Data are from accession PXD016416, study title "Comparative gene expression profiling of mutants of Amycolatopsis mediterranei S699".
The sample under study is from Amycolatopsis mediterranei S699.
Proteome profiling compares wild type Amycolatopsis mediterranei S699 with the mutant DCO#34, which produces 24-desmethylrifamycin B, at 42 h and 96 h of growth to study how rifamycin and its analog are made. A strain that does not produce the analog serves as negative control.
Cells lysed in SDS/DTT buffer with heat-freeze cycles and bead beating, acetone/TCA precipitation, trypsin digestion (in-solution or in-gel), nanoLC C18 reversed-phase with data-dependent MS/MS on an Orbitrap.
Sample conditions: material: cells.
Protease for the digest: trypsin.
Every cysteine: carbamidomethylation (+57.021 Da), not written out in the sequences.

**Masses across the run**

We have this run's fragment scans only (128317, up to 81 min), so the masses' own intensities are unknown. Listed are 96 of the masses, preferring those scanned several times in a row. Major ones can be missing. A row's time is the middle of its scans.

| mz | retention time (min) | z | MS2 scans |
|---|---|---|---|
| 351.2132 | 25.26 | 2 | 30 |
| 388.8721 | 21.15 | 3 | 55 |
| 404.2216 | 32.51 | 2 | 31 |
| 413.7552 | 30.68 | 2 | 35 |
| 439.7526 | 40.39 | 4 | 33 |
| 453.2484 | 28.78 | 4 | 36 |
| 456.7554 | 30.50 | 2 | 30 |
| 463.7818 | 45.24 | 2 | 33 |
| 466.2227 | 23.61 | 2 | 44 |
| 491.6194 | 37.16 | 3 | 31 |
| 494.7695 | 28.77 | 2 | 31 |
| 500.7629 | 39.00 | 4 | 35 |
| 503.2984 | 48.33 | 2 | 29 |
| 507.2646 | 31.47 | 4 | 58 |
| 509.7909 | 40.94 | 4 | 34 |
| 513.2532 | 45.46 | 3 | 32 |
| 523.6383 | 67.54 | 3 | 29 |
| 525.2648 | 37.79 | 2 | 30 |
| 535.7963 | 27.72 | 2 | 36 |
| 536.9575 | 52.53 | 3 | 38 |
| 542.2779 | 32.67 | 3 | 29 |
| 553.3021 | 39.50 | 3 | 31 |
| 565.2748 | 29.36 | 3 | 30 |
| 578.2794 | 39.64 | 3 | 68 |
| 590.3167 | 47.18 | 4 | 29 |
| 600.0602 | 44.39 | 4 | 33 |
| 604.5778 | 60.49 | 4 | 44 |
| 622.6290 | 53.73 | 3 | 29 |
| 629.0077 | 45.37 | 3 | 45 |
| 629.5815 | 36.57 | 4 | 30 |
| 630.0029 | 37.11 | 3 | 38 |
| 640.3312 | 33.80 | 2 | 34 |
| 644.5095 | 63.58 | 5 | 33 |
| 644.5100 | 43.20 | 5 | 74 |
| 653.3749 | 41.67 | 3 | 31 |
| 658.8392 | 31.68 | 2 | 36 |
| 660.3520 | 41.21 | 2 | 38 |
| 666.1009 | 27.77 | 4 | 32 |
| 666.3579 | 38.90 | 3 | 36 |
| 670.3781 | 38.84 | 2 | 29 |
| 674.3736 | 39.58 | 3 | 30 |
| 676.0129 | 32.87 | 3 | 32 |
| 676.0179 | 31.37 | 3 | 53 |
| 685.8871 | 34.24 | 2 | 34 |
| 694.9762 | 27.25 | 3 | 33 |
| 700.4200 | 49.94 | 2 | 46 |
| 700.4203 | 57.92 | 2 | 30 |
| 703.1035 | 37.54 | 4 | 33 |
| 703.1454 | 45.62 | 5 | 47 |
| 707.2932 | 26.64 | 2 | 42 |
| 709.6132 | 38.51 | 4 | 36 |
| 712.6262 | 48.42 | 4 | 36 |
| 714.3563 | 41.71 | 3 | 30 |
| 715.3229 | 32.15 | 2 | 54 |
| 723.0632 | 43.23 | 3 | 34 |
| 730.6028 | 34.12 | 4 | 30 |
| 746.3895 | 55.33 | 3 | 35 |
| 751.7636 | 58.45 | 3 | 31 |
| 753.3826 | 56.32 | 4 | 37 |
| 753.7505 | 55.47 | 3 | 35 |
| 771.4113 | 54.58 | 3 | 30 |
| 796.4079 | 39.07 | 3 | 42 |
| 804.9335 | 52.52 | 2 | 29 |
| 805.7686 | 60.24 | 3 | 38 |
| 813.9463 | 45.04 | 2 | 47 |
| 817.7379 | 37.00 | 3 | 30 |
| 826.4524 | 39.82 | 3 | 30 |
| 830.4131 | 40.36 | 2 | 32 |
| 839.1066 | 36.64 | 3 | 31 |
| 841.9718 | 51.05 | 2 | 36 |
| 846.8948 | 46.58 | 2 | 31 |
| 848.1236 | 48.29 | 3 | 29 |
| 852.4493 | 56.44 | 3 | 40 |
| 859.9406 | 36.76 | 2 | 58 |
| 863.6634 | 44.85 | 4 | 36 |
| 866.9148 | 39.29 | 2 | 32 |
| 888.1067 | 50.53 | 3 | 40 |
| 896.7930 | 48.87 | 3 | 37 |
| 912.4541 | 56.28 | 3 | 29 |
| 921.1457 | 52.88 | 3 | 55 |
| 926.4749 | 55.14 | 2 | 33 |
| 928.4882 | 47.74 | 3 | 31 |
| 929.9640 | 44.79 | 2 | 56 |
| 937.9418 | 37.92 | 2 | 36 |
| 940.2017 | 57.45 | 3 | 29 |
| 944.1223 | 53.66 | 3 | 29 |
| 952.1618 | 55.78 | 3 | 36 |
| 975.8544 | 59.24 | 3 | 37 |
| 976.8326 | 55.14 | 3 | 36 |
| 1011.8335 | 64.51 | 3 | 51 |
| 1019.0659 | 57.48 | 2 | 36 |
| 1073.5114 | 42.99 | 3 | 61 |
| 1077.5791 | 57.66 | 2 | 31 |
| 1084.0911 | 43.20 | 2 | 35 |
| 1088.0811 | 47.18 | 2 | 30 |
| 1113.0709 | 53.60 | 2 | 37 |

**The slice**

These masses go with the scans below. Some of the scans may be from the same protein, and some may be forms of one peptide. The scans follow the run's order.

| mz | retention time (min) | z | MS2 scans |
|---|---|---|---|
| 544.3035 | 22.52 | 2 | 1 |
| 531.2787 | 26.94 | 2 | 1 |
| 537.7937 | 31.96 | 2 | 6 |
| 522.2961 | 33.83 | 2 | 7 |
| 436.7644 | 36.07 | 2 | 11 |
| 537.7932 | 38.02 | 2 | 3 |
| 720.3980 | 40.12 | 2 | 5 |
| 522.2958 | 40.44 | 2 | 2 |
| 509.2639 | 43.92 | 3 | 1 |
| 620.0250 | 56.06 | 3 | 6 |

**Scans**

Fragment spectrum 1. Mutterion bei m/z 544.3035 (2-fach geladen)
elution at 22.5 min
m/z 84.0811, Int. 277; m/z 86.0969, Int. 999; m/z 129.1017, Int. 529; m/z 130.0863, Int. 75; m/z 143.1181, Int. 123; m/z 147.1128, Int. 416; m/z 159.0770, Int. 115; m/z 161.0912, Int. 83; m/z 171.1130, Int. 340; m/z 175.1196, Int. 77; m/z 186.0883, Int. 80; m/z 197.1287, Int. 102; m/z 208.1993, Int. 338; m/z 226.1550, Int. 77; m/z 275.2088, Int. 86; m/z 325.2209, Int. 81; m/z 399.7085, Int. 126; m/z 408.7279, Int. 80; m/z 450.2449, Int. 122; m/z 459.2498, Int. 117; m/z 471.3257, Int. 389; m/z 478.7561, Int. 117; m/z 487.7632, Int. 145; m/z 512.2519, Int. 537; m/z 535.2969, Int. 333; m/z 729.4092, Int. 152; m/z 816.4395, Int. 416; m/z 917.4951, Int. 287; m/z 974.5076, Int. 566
Candidate sequences:
1. LGTSEEPVKK, probability 0.99
Matched peaks:
* 84.08 = imm. K-NH3
* 86.10 = imm. L/I
* 129.10 = y(1)-H2O
* 130.09 = y(1)-NH3
* 143.12 = a(2)
* 147.11 = y(1)
* 159.08 = int(GT)
* 171.11 = b(2)
* 197.13 = int(PV)
* 275.21 = y(2)
* 325.22 = int(PVK)
* 408.73 = y(7)++
* 450.24 = y(8)-H2O++
* 459.25 = y(8)++
* 471.33 = y(4)
* 478.76 = y(9)-H2O++
* 487.76 = y(9)++
* 535.30 = prec-H2O++
* 729.41 = y(6)
* 816.44 = y(7)
* 917.50 = y(8)
* 974.51 = y(9)

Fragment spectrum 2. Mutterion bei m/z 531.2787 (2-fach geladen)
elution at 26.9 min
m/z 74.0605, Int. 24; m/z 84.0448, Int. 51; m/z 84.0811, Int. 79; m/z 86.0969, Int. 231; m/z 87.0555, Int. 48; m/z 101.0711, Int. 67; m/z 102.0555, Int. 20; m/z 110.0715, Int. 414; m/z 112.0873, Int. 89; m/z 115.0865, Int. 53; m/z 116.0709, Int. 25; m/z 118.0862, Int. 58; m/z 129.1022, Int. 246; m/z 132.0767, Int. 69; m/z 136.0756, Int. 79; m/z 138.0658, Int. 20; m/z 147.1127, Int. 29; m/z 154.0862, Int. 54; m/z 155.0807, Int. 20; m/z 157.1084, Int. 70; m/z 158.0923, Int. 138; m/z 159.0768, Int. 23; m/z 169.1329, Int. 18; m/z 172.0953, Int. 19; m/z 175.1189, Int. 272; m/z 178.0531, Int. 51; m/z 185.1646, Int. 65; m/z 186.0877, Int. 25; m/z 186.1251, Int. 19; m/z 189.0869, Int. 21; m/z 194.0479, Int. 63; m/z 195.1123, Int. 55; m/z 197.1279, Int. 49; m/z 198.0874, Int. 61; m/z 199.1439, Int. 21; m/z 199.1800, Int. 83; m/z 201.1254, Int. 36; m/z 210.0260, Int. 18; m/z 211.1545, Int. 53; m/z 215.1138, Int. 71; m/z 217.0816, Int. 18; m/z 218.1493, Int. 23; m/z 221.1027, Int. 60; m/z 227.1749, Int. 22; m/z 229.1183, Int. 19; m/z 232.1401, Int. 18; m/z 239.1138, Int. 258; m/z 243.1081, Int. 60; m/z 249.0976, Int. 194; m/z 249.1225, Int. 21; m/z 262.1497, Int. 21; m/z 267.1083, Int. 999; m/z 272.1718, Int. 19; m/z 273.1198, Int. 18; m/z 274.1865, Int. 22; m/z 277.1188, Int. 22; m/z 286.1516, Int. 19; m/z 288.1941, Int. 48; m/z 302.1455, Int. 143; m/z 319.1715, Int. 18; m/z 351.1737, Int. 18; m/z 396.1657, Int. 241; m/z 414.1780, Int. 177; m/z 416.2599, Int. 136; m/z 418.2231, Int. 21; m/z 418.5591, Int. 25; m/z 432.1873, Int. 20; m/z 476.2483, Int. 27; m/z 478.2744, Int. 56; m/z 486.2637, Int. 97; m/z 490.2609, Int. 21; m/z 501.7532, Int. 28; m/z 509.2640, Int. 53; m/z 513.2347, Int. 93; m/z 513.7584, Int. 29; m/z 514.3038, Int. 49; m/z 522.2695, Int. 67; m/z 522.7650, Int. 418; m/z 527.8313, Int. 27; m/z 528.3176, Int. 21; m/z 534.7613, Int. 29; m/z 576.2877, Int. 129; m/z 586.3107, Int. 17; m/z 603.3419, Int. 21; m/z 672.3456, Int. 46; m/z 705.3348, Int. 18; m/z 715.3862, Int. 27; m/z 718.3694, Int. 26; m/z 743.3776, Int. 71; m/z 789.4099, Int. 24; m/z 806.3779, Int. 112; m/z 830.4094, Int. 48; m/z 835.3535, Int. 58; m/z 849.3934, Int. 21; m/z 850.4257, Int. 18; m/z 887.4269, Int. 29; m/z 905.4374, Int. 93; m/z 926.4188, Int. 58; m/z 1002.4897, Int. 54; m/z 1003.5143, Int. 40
Candidate sequences:
1. RVTEWASGR, probability 0.99
Matched peaks:
* 74.06 = imm. T
* 84.04 = imm. E-H2O
* 102.06 = imm. E
* 112.09 = imm. R-NH3
* 157.11 = y(1)-H2O
* 158.09 = y(1)-NH3
* 175.12 = y(1)
* 215.11 = y(2)-NH3
* 232.14 = y(2)
* 302.15 = y(3)-NH3
* 319.17 = y(3)
* 486.26 = b(4)
* 522.27 = prec-H2O++
* 522.77 = prec-NH3++
* 576.29 = y(5)
* 672.35 = b(5)
* 705.33 = y(6)
* 715.39 = a(6)
* 743.38 = b(6)
* 806.38 = y(7)
* 830.41 = b(7)
* 887.43 = b(8)
* 905.44 = y(8)

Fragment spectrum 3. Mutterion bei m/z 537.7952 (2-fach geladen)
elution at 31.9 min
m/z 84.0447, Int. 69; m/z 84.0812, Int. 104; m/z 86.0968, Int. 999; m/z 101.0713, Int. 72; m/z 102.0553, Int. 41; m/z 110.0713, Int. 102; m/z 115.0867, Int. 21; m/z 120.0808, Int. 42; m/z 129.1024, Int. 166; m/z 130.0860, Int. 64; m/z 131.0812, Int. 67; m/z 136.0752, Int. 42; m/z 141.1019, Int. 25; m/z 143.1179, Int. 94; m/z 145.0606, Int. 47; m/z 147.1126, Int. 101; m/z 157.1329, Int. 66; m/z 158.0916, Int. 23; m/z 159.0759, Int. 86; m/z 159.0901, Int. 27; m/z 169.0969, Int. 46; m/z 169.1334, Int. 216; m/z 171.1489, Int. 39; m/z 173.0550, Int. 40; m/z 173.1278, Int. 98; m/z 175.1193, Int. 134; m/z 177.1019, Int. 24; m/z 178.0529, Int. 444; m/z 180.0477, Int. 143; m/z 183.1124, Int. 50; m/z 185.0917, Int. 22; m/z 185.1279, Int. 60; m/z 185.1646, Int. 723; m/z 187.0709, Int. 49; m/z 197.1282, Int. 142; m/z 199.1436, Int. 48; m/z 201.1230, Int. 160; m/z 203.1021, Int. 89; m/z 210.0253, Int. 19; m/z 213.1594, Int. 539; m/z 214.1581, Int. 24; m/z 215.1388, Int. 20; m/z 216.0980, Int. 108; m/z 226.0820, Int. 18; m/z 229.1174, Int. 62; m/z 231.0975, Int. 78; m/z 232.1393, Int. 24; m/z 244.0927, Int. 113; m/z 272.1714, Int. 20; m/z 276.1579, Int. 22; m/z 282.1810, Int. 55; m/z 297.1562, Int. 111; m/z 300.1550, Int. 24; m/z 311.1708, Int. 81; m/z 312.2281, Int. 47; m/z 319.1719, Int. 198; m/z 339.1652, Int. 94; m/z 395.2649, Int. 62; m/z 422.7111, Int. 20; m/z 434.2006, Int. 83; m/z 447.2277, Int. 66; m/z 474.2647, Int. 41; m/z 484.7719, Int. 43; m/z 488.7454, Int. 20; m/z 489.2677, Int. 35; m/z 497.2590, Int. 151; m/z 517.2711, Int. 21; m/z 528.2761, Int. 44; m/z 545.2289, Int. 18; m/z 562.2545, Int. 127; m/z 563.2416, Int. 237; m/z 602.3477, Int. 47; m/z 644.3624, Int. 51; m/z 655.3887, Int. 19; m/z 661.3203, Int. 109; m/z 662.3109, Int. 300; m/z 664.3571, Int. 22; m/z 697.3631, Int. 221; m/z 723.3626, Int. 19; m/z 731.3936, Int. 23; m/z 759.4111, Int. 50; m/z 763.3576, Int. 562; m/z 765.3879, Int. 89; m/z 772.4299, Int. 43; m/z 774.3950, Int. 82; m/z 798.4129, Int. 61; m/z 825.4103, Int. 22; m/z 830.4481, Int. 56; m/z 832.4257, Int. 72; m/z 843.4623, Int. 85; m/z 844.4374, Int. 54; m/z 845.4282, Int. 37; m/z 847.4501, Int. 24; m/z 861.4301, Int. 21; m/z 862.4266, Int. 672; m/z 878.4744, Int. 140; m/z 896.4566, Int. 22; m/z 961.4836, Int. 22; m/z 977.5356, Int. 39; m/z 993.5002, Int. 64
Candidate sequences:
1. LVVTVEDSGR, probability 0.99
Matched peaks:
* 84.04 = imm. E-H2O
* 86.10 = imm. L/I
* 102.06 = imm. E
* 145.06 = int(SG)
* 158.09 = y(1)-NH3
* 171.15 = int(VV-CO)
* 173.13 = int(VT-CO)
* 175.12 = y(1)
* 183.11 = int(VT-H2O)
* 185.16 = a(2)
* 199.14 = int(VV)
* 201.12 = int(VT)
* 213.16 = b(2)
* 229.12 = int(VE)
* 232.14 = y(2)
* 312.23 = b(3)
* 319.17 = y(3)
* 395.26 = b(4)-H2O
* 422.71 = y(8)-H2O++
* 434.20 = y(4)
* 545.23 = y(5)-H2O
* 563.24 = y(5)
* 662.31 = y(6)
* 763.36 = y(7)
* 862.43 = y(8)

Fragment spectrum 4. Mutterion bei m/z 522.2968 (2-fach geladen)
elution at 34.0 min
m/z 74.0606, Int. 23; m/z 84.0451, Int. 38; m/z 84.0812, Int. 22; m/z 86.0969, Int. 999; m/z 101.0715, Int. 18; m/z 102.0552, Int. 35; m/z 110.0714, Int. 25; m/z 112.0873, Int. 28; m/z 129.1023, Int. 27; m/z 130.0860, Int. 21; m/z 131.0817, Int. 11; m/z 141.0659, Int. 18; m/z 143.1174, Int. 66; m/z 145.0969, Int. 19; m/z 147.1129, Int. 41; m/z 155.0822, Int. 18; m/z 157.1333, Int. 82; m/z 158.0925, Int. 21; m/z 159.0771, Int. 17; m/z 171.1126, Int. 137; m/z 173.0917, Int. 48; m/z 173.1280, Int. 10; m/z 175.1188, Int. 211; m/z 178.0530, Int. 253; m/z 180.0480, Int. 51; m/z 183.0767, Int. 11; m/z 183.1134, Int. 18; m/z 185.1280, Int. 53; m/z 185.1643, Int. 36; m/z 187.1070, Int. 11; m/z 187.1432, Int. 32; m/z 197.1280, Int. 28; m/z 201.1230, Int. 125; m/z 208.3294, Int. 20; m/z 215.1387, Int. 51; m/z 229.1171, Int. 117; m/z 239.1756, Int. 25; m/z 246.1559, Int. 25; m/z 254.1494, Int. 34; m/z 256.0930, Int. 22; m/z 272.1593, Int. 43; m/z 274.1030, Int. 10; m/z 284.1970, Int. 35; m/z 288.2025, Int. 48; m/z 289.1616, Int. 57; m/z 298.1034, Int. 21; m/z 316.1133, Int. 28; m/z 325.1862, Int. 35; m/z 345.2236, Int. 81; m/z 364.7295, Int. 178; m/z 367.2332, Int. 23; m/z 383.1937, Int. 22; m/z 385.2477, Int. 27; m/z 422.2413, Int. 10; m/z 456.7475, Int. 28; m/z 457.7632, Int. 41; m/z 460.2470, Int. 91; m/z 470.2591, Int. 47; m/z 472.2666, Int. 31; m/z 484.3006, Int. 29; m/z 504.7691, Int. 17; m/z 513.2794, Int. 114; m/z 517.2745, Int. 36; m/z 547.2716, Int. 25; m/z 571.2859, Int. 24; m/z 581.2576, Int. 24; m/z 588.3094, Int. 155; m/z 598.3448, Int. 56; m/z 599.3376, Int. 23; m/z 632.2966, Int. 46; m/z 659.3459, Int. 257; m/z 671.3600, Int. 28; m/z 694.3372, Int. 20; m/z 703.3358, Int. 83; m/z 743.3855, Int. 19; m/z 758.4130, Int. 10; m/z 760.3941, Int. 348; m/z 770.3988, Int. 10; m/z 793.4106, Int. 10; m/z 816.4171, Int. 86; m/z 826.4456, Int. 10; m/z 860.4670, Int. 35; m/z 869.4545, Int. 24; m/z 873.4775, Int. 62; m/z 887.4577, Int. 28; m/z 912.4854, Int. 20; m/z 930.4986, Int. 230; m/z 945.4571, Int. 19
Candidate sequences:
1. IGLTAQDVAR, probability 0.99
Matched peaks:
* 74.06 = imm. T
* 84.05 = imm. Q-NH3
* 86.10 = imm. L/I
* 101.07 = imm. Q
* 112.09 = imm. R-NH3
* 143.12 = a(2)
* 145.10 = int(TA-CO)
* 155.08 = int(TA-H2O)
* 158.09 = y(1)-NH3
* 171.11 = b(2)
* 173.09 = int(TA)
* 175.12 = y(1)
* 187.14 = int(LT-CO)
* 197.13 = int(LT-H2O)
* 215.14 = int(LT)
* 246.16 = y(2)
* 254.15 = int(GLT-H2O)
* 272.16 = int(GLT)
* 284.20 = b(3)
* 345.22 = y(3)
* 367.23 = b(4)-H2O
* 385.25 = b(4)
* 456.75 = y(9)-H2O++
* 460.25 = y(4)
* 571.29 = y(5)-NH3
* 588.31 = y(5)
* 659.35 = y(6)
* 760.39 = y(7)
* 873.48 = y(8)
* 912.49 = y(9)-H2O
* 930.50 = y(9)
Likely interfering peptide: VEIADIDNR [z=2] - b(2) 229.12, y(2) 289.16, y(4) 517.27, y(5) 632.30, y(6) 703.34, y(7) 816.42, y(8) 945.46

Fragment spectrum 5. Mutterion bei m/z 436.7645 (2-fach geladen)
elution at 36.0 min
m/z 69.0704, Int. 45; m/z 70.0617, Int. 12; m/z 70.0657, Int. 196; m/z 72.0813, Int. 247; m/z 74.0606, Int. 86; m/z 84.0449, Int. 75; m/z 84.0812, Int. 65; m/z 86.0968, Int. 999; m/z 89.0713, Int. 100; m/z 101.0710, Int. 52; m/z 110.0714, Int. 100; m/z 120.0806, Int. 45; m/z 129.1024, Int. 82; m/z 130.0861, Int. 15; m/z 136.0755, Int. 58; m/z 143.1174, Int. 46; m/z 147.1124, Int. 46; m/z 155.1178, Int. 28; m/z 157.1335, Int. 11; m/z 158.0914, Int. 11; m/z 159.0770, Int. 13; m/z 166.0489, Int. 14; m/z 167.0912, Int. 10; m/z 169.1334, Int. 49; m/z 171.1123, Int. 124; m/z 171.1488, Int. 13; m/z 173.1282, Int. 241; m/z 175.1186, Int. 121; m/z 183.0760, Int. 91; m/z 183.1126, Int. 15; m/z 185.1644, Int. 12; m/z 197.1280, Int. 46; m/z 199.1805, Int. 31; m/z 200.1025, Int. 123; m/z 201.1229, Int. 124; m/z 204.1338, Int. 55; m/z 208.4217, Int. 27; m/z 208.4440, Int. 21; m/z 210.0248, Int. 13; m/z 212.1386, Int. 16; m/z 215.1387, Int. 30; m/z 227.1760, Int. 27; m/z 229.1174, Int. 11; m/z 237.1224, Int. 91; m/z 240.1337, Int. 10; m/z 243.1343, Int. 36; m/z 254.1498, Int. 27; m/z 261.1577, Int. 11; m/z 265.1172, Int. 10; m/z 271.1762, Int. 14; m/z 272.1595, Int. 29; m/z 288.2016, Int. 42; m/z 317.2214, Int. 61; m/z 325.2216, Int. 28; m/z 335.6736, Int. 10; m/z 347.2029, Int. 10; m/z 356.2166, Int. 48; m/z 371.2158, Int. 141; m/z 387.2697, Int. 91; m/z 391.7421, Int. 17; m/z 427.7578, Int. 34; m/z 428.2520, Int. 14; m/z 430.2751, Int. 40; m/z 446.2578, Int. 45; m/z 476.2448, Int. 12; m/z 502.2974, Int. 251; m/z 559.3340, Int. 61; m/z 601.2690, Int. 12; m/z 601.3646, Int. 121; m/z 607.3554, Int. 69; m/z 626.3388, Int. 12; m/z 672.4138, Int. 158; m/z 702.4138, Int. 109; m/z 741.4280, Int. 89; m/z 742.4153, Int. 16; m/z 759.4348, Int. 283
Candidate sequences:
1. IGTVDVLR, probability 0.99
Matched peaks:
* 72.08 = imm. V
* 74.06 = imm. T
* 86.10 = imm. L/I
* 143.12 = a(2)
* 158.09 = y(1)-NH3
* 159.08 = int(GT)
* 171.11 = b(2)
* 173.13 = int(TV-CO)
* 175.12 = y(1)
* 183.11 = int(TV-H2O)
* 201.12 = int(TV)
* 254.15 = b(3)-H2O
* 271.18 = y(2)-NH3
* 272.16 = b(3)
* 288.20 = y(2)
* 371.22 = y(7)-H2O++
* 387.27 = y(3)
* 427.76 = prec-H2O++
* 428.25 = prec-NH3++
* 502.30 = y(4)
* 601.36 = y(5)
* 702.41 = y(6)
* 741.43 = y(7)-H2O
* 759.43 = y(7)

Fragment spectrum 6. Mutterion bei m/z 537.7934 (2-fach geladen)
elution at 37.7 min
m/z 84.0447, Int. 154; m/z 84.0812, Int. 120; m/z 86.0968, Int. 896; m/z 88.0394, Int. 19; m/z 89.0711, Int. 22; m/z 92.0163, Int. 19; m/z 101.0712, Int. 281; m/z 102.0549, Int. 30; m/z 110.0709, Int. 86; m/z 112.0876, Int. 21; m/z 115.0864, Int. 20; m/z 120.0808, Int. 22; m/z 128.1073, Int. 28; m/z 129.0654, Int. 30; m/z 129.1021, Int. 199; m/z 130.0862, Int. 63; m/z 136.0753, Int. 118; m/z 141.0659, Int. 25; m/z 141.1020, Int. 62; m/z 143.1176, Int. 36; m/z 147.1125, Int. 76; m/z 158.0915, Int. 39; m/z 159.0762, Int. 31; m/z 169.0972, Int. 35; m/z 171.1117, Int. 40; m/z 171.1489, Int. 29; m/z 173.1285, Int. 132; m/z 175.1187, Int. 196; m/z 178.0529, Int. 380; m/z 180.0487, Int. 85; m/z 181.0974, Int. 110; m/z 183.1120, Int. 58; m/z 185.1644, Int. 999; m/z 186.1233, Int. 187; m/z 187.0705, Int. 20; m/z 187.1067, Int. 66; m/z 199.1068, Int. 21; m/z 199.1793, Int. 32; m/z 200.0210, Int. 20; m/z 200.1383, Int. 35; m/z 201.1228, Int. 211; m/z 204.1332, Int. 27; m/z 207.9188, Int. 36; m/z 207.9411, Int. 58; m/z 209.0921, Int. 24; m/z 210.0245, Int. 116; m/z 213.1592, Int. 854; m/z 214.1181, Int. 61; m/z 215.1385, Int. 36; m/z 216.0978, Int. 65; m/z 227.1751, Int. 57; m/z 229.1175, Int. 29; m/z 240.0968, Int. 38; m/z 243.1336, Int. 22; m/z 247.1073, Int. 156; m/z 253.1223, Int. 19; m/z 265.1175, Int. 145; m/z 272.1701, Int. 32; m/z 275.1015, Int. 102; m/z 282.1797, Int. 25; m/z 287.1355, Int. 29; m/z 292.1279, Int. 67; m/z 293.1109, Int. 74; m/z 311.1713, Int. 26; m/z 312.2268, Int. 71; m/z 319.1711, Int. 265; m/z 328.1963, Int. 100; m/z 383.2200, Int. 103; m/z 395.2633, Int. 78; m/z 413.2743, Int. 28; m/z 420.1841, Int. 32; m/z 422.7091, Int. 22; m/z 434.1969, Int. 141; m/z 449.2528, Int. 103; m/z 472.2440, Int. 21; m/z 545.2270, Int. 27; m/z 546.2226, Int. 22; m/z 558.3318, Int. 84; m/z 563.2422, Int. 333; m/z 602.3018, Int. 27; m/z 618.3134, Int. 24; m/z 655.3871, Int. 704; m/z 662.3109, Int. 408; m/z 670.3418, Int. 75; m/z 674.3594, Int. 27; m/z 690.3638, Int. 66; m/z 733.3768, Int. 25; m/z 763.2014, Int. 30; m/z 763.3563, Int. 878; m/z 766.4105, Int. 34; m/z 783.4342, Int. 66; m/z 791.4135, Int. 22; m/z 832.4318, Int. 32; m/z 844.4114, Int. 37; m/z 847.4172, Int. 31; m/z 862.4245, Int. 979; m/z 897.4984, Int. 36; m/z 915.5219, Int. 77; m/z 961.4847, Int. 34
Same precursor as scan 3, but 6 min later. Shared peaks include scan 3's b(3), y(1), y(3), y(4), y(5), y(6), y(7) and y(8).
Candidate sequences:
1. LVVTVEDSGR, probability 0.99
Matched peaks:
* 84.04 = imm. E-H2O
* 86.10 = imm. L/I
* 88.04 = imm. D
* 102.05 = imm. E
* 112.09 = imm. R-NH3
* 158.09 = y(1)-NH3
* 173.13 = int(VT-CO)
* 175.12 = y(1)
* 183.11 = int(VT-H2O)
* 185.16 = a(2)
* 201.12 = int(VT)
* 213.16 = b(2)
* 229.12 = int(VE)
* 312.23 = b(3)
* 319.17 = y(3)
* 395.26 = b(4)-H2O
* 413.27 = b(4)
* 422.71 = y(8)-H2O++
* 434.20 = y(4)
* 472.24 = y(9)-H2O++
* 545.23 = y(5)-H2O
* 563.24 = y(5)
* 662.31 = y(6)
* 763.36 = y(7)
* 844.41 = y(8)-H2O
* 862.42 = y(8)
* 961.48 = y(9)

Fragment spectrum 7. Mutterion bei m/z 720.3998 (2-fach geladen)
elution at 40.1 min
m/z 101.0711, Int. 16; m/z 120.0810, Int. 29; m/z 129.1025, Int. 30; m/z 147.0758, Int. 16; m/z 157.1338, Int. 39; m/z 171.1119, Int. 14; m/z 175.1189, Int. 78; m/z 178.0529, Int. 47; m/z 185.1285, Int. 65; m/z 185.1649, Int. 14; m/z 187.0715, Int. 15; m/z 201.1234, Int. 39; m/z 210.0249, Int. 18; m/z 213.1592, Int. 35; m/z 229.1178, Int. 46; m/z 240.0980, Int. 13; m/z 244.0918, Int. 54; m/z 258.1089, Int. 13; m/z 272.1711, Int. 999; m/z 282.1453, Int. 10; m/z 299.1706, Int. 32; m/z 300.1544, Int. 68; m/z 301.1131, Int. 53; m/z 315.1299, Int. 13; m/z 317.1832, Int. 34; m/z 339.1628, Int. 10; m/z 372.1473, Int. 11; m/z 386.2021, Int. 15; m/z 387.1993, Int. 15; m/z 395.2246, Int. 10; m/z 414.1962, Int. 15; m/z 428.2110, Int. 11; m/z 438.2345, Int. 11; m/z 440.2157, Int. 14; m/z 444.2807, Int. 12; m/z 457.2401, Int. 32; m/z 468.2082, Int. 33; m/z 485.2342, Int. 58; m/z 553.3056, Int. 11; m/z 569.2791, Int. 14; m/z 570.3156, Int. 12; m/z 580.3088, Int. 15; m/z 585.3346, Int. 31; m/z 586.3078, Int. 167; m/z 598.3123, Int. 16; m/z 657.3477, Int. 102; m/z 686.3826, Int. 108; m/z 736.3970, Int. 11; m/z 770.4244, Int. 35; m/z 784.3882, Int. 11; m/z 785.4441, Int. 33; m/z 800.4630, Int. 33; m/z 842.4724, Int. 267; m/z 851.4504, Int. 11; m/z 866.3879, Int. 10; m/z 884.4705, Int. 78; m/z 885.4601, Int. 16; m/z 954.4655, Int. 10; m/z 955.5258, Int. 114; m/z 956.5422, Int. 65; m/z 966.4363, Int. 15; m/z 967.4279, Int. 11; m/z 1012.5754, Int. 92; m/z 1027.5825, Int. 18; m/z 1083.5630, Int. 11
Candidate sequences:
1. LADQGIGVTVVDPR, probability 0.99
Matched peaks:
* 101.07 = imm. Q
* 157.13 = a(2)
* 171.11 = int(GI)
* 175.12 = y(1)
* 185.13 = b(2)
* 187.07 = int(AD)
* 201.12 = int(VT)
* 244.09 = int(DQ)
* 272.17 = y(2)
* 282.15 = b(3)-H2O
* 299.17 = int(QGI)
* 300.15 = b(3)
* 301.11 = int(DQG)
* 315.13 = int(ADQ)
* 372.15 = int(ADQG)
* 387.20 = y(3)
* 414.20 = int(DQGI)
* 428.21 = b(4)
* 457.24 = a(5)
* 468.21 = b(5)-NH3
* 485.23 = b(5)
* 580.31 = b(6)-H2O
* 585.33 = y(5)
* 598.31 = b(6)
* 686.38 = y(6)
* 736.40 = b(8)-H2O
* 785.44 = y(7)
* 842.47 = y(8)
* 1012.58 = y(10)
Likely interfering peptide: LDEQANLAPWQR [z=2] - b(2) 229.12, y(4) 586.31, y(5) 657.35, y(6) 770.42, y(7) 884.47, y(9) 1083.56

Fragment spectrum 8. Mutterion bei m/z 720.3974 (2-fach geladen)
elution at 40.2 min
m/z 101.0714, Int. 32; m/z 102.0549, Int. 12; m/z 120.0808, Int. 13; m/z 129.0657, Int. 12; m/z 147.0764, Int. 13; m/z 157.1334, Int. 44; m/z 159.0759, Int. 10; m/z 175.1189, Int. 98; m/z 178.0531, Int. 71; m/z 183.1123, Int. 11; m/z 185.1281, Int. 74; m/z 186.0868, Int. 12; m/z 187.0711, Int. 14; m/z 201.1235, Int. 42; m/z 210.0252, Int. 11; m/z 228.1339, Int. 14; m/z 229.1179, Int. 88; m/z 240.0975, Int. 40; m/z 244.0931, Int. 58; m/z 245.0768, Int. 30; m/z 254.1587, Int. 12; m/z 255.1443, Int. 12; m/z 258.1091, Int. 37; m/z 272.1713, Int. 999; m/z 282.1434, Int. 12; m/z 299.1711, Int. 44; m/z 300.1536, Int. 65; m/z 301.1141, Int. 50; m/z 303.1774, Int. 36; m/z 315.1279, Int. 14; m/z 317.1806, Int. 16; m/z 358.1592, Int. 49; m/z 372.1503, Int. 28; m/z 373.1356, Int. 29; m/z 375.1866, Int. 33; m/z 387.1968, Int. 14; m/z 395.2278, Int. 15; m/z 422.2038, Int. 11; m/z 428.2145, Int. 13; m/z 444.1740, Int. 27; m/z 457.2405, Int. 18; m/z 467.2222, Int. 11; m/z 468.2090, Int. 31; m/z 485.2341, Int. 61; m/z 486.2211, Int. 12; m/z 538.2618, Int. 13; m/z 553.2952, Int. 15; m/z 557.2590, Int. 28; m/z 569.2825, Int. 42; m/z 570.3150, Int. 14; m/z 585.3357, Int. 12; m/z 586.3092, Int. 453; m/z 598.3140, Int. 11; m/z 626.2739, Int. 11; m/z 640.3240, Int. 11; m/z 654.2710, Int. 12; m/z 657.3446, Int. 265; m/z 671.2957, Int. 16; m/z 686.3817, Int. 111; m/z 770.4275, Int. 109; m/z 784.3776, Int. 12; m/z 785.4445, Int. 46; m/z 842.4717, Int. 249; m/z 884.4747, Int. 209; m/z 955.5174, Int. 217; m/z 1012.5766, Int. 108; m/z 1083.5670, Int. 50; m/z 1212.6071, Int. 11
The same precursor as scan 7 and at about the same time. Recurring here: scan 7's y(1), y(2), y(3), y(5), y(6), y(7), y(8) and y(10).
Candidate sequences:
1. LADQGIGVTVVDPR, probability 0.99
Matched peaks:
* 101.07 = imm. Q
* 157.13 = a(2)
* 159.08 = int(AD-CO)
* 175.12 = y(1)
* 183.11 = int(VT-H2O)
* 185.13 = b(2)
* 186.09 = int(QG)
* 187.07 = int(AD)
* 201.12 = int(VT)
* 228.13 = int(GIG)
* 244.09 = int(DQ)
* 254.16 = y(2)-H2O
* 255.14 = y(2)-NH3
* 272.17 = y(2)
* 282.14 = b(3)-H2O
* 299.17 = int(QGI)
* 300.15 = b(3)
* 301.11 = int(DQG)
* 315.13 = int(ADQ)
* 372.15 = int(ADQG)
* 387.20 = y(3)
* 428.21 = b(4)
* 457.24 = a(5)
* 467.22 = b(5)-H2O
* 468.21 = b(5)-NH3
* 485.23 = b(5)
* 585.34 = y(5)
* 598.31 = b(6)
* 686.38 = y(6)
* 785.44 = y(7)
* 842.47 = y(8)
* 1012.58 = y(10)
Likely interfering peptide: LDEQANLAPWQR [z=2] - b(2) 229.12, y(2) 303.18, b(3) 358.16, b(4) 486.22, b(5) 557.26, y(4) 586.31, y(5) 657.34, b(6) 671.30, y(6) 770.43, b(7) 784.38, y(7) 884.47, y(9) 1083.57, y(10) 1212.61

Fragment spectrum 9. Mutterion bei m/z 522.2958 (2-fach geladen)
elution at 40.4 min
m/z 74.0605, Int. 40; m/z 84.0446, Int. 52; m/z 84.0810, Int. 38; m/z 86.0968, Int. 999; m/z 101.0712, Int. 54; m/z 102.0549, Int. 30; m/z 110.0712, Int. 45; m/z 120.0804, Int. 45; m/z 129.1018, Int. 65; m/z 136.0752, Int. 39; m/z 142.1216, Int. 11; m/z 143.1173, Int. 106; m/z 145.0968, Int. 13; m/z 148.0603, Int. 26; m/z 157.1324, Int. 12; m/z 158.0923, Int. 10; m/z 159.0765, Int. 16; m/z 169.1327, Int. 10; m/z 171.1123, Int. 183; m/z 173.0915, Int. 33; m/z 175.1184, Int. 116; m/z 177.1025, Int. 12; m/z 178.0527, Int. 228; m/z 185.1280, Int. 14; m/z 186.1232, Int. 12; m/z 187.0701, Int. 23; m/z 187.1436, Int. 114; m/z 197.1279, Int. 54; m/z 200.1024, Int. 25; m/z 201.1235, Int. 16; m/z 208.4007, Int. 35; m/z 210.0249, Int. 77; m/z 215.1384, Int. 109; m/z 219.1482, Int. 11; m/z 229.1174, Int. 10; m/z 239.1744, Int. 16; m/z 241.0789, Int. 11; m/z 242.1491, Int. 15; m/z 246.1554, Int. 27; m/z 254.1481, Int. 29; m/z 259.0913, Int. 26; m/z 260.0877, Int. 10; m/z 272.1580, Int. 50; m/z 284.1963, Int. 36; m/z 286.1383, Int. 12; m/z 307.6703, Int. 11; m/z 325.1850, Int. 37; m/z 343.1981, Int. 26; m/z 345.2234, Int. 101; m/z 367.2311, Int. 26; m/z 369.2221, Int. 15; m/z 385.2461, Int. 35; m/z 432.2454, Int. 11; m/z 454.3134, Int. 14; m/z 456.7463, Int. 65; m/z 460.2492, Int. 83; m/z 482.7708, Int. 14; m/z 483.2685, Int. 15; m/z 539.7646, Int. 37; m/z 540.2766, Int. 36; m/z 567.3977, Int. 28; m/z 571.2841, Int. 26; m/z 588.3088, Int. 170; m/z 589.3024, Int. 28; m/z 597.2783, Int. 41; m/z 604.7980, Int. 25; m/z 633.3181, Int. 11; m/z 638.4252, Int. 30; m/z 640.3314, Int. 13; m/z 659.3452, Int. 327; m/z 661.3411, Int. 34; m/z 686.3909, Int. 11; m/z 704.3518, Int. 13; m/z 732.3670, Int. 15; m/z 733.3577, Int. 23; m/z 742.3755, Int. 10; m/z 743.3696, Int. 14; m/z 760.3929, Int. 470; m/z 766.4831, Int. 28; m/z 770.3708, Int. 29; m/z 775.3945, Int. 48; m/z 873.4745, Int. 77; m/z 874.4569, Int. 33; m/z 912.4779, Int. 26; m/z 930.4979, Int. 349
The same precursor as scan 4, but 6 min later. The peaks in common include that scan's y(2), y(3), y(4), y(5), y(6), y(7), y(8) and y(9).
Candidate sequences:
1. IGLTAQDVAR, probability 0.99
Matched peaks:
* 74.06 = imm. T
* 84.04 = imm. Q-NH3
* 86.10 = imm. L/I
* 101.07 = imm. Q
* 143.12 = a(2)
* 145.10 = int(TA-CO)
* 158.09 = y(1)-NH3
* 171.11 = b(2)
* 173.09 = int(TA)
* 175.12 = y(1)
* 187.14 = int(LT-CO)
* 197.13 = int(LT-H2O)
* 200.10 = int(AQ)
* 215.14 = int(LT)
* 246.16 = y(2)
* 254.15 = int(GLT-H2O)
* 272.16 = int(GLT)
* 284.20 = b(3)
* 286.14 = int(DVA)
* 343.20 = int(GLTA)
* 345.22 = y(3)
* 367.23 = b(4)-H2O
* 385.25 = b(4)
* 456.75 = y(9)-H2O++
* 460.25 = y(4)
* 571.28 = y(5)-NH3
* 588.31 = y(5)
* 659.35 = y(6)
* 742.38 = y(7)-H2O
* 743.37 = y(7)-NH3
* 760.39 = y(7)
* 873.47 = y(8)
* 930.50 = y(9)

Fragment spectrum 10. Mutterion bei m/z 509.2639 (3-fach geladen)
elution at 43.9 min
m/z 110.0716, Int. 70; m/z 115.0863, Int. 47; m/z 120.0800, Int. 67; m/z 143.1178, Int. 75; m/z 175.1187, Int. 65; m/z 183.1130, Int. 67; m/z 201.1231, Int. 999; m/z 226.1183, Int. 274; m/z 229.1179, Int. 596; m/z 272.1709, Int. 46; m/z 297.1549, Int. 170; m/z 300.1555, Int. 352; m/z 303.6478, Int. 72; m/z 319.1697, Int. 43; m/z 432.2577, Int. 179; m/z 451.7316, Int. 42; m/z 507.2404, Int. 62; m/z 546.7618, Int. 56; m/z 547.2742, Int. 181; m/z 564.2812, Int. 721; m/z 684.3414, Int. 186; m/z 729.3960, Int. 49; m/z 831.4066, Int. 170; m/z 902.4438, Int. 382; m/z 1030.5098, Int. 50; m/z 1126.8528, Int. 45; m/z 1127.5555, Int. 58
Candidate sequences:
1. DLAVPQAFHDLGSR, probability 0.99
Matched peaks:
* 110.07 = imm. H
* 120.08 = imm. F
* 175.12 = y(1)
* 201.12 = a(2)
* 226.12 = int(PQ)
* 229.12 = b(2)
* 297.15 = int(PQA)
* 300.16 = b(3)
* 319.17 = y(3)
* 432.26 = y(4)
* 451.73 = y(8)++
* 507.24 = y(9)-NH3++
* 547.27 = y(5)
* 564.28 = y(10)++
* 684.34 = y(6)
* 831.41 = y(7)
* 902.44 = y(8)
* 1030.51 = y(9)
* 1127.56 = y(10)

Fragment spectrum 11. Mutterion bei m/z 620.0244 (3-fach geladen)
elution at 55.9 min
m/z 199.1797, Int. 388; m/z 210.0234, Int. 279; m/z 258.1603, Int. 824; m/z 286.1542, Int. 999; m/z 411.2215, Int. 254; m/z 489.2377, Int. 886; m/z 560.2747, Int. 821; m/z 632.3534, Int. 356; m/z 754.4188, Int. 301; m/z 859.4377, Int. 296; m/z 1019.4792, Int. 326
Candidate sequences:
1. WVLPVPAELVALASQHK, probability 0.60
Matched peaks:
* 258.16 = a(2)
* 286.15 = b(2)
* 411.22 = int(PAEL)
* 632.35 = y(12)++
* 754.42 = y(7)

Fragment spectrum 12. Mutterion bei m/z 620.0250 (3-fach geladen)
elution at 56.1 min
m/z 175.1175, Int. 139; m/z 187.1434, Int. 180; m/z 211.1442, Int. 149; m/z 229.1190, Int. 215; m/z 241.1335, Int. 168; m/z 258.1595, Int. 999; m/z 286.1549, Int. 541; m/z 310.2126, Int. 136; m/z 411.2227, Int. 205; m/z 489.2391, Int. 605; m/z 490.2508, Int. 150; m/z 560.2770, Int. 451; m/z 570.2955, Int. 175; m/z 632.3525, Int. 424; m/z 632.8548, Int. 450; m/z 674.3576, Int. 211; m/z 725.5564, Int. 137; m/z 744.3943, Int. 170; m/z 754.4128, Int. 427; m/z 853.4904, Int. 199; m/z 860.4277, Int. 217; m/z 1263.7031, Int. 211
Candidate sequences:
1. WVLPVPAELVALASQHK, probability 0.90
Matched peaks:
* 211.14 = int(LP)
* 241.13 = y(4)-H2O++
* 258.16 = a(2)
* 286.15 = b(2)
* 310.21 = int(VLP)
* 411.22 = int(PAEL)
* 570.30 = y(5)
* 632.35 = y(12)++
* 632.85 = y(12)++ isotope
* 754.41 = y(7)
* 853.49 = y(8)
* 1263.70 = y(12)

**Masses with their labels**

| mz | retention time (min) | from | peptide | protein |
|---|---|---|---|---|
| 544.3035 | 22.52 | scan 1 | LGTSEEPVKK | dxs |
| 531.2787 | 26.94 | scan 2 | RVTEWASGR | dxs |
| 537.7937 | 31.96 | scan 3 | LVVTVEDSGR | dxs |
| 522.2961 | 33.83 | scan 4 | IGLTAQDVAR | dxs |
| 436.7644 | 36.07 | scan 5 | IGTVDVLR | dxs |
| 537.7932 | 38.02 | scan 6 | LVVTVEDSGR | dxs |
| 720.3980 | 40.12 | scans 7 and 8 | LADQGIGVTVVDPR | dxs |
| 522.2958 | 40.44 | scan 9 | IGLTAQDVAR | dxs |
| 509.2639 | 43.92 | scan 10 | DLAVPQAFHDLGSR | dxs |
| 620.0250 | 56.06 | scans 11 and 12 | WVLPVPAELVALASQHK | dxs |

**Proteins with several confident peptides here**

- Scans 1, 2, 3, 4, 5, 6, 7, 8, 9, 10 and 12: 8 peptides of 1-deoxy-D-xylulose-5-phosphate synthase (dxs, A0A9R0NV05). These scans cover residues 485-492, 519-559, 582-595 and 602-630 of its 635 residues. Scan 11 may belong here too.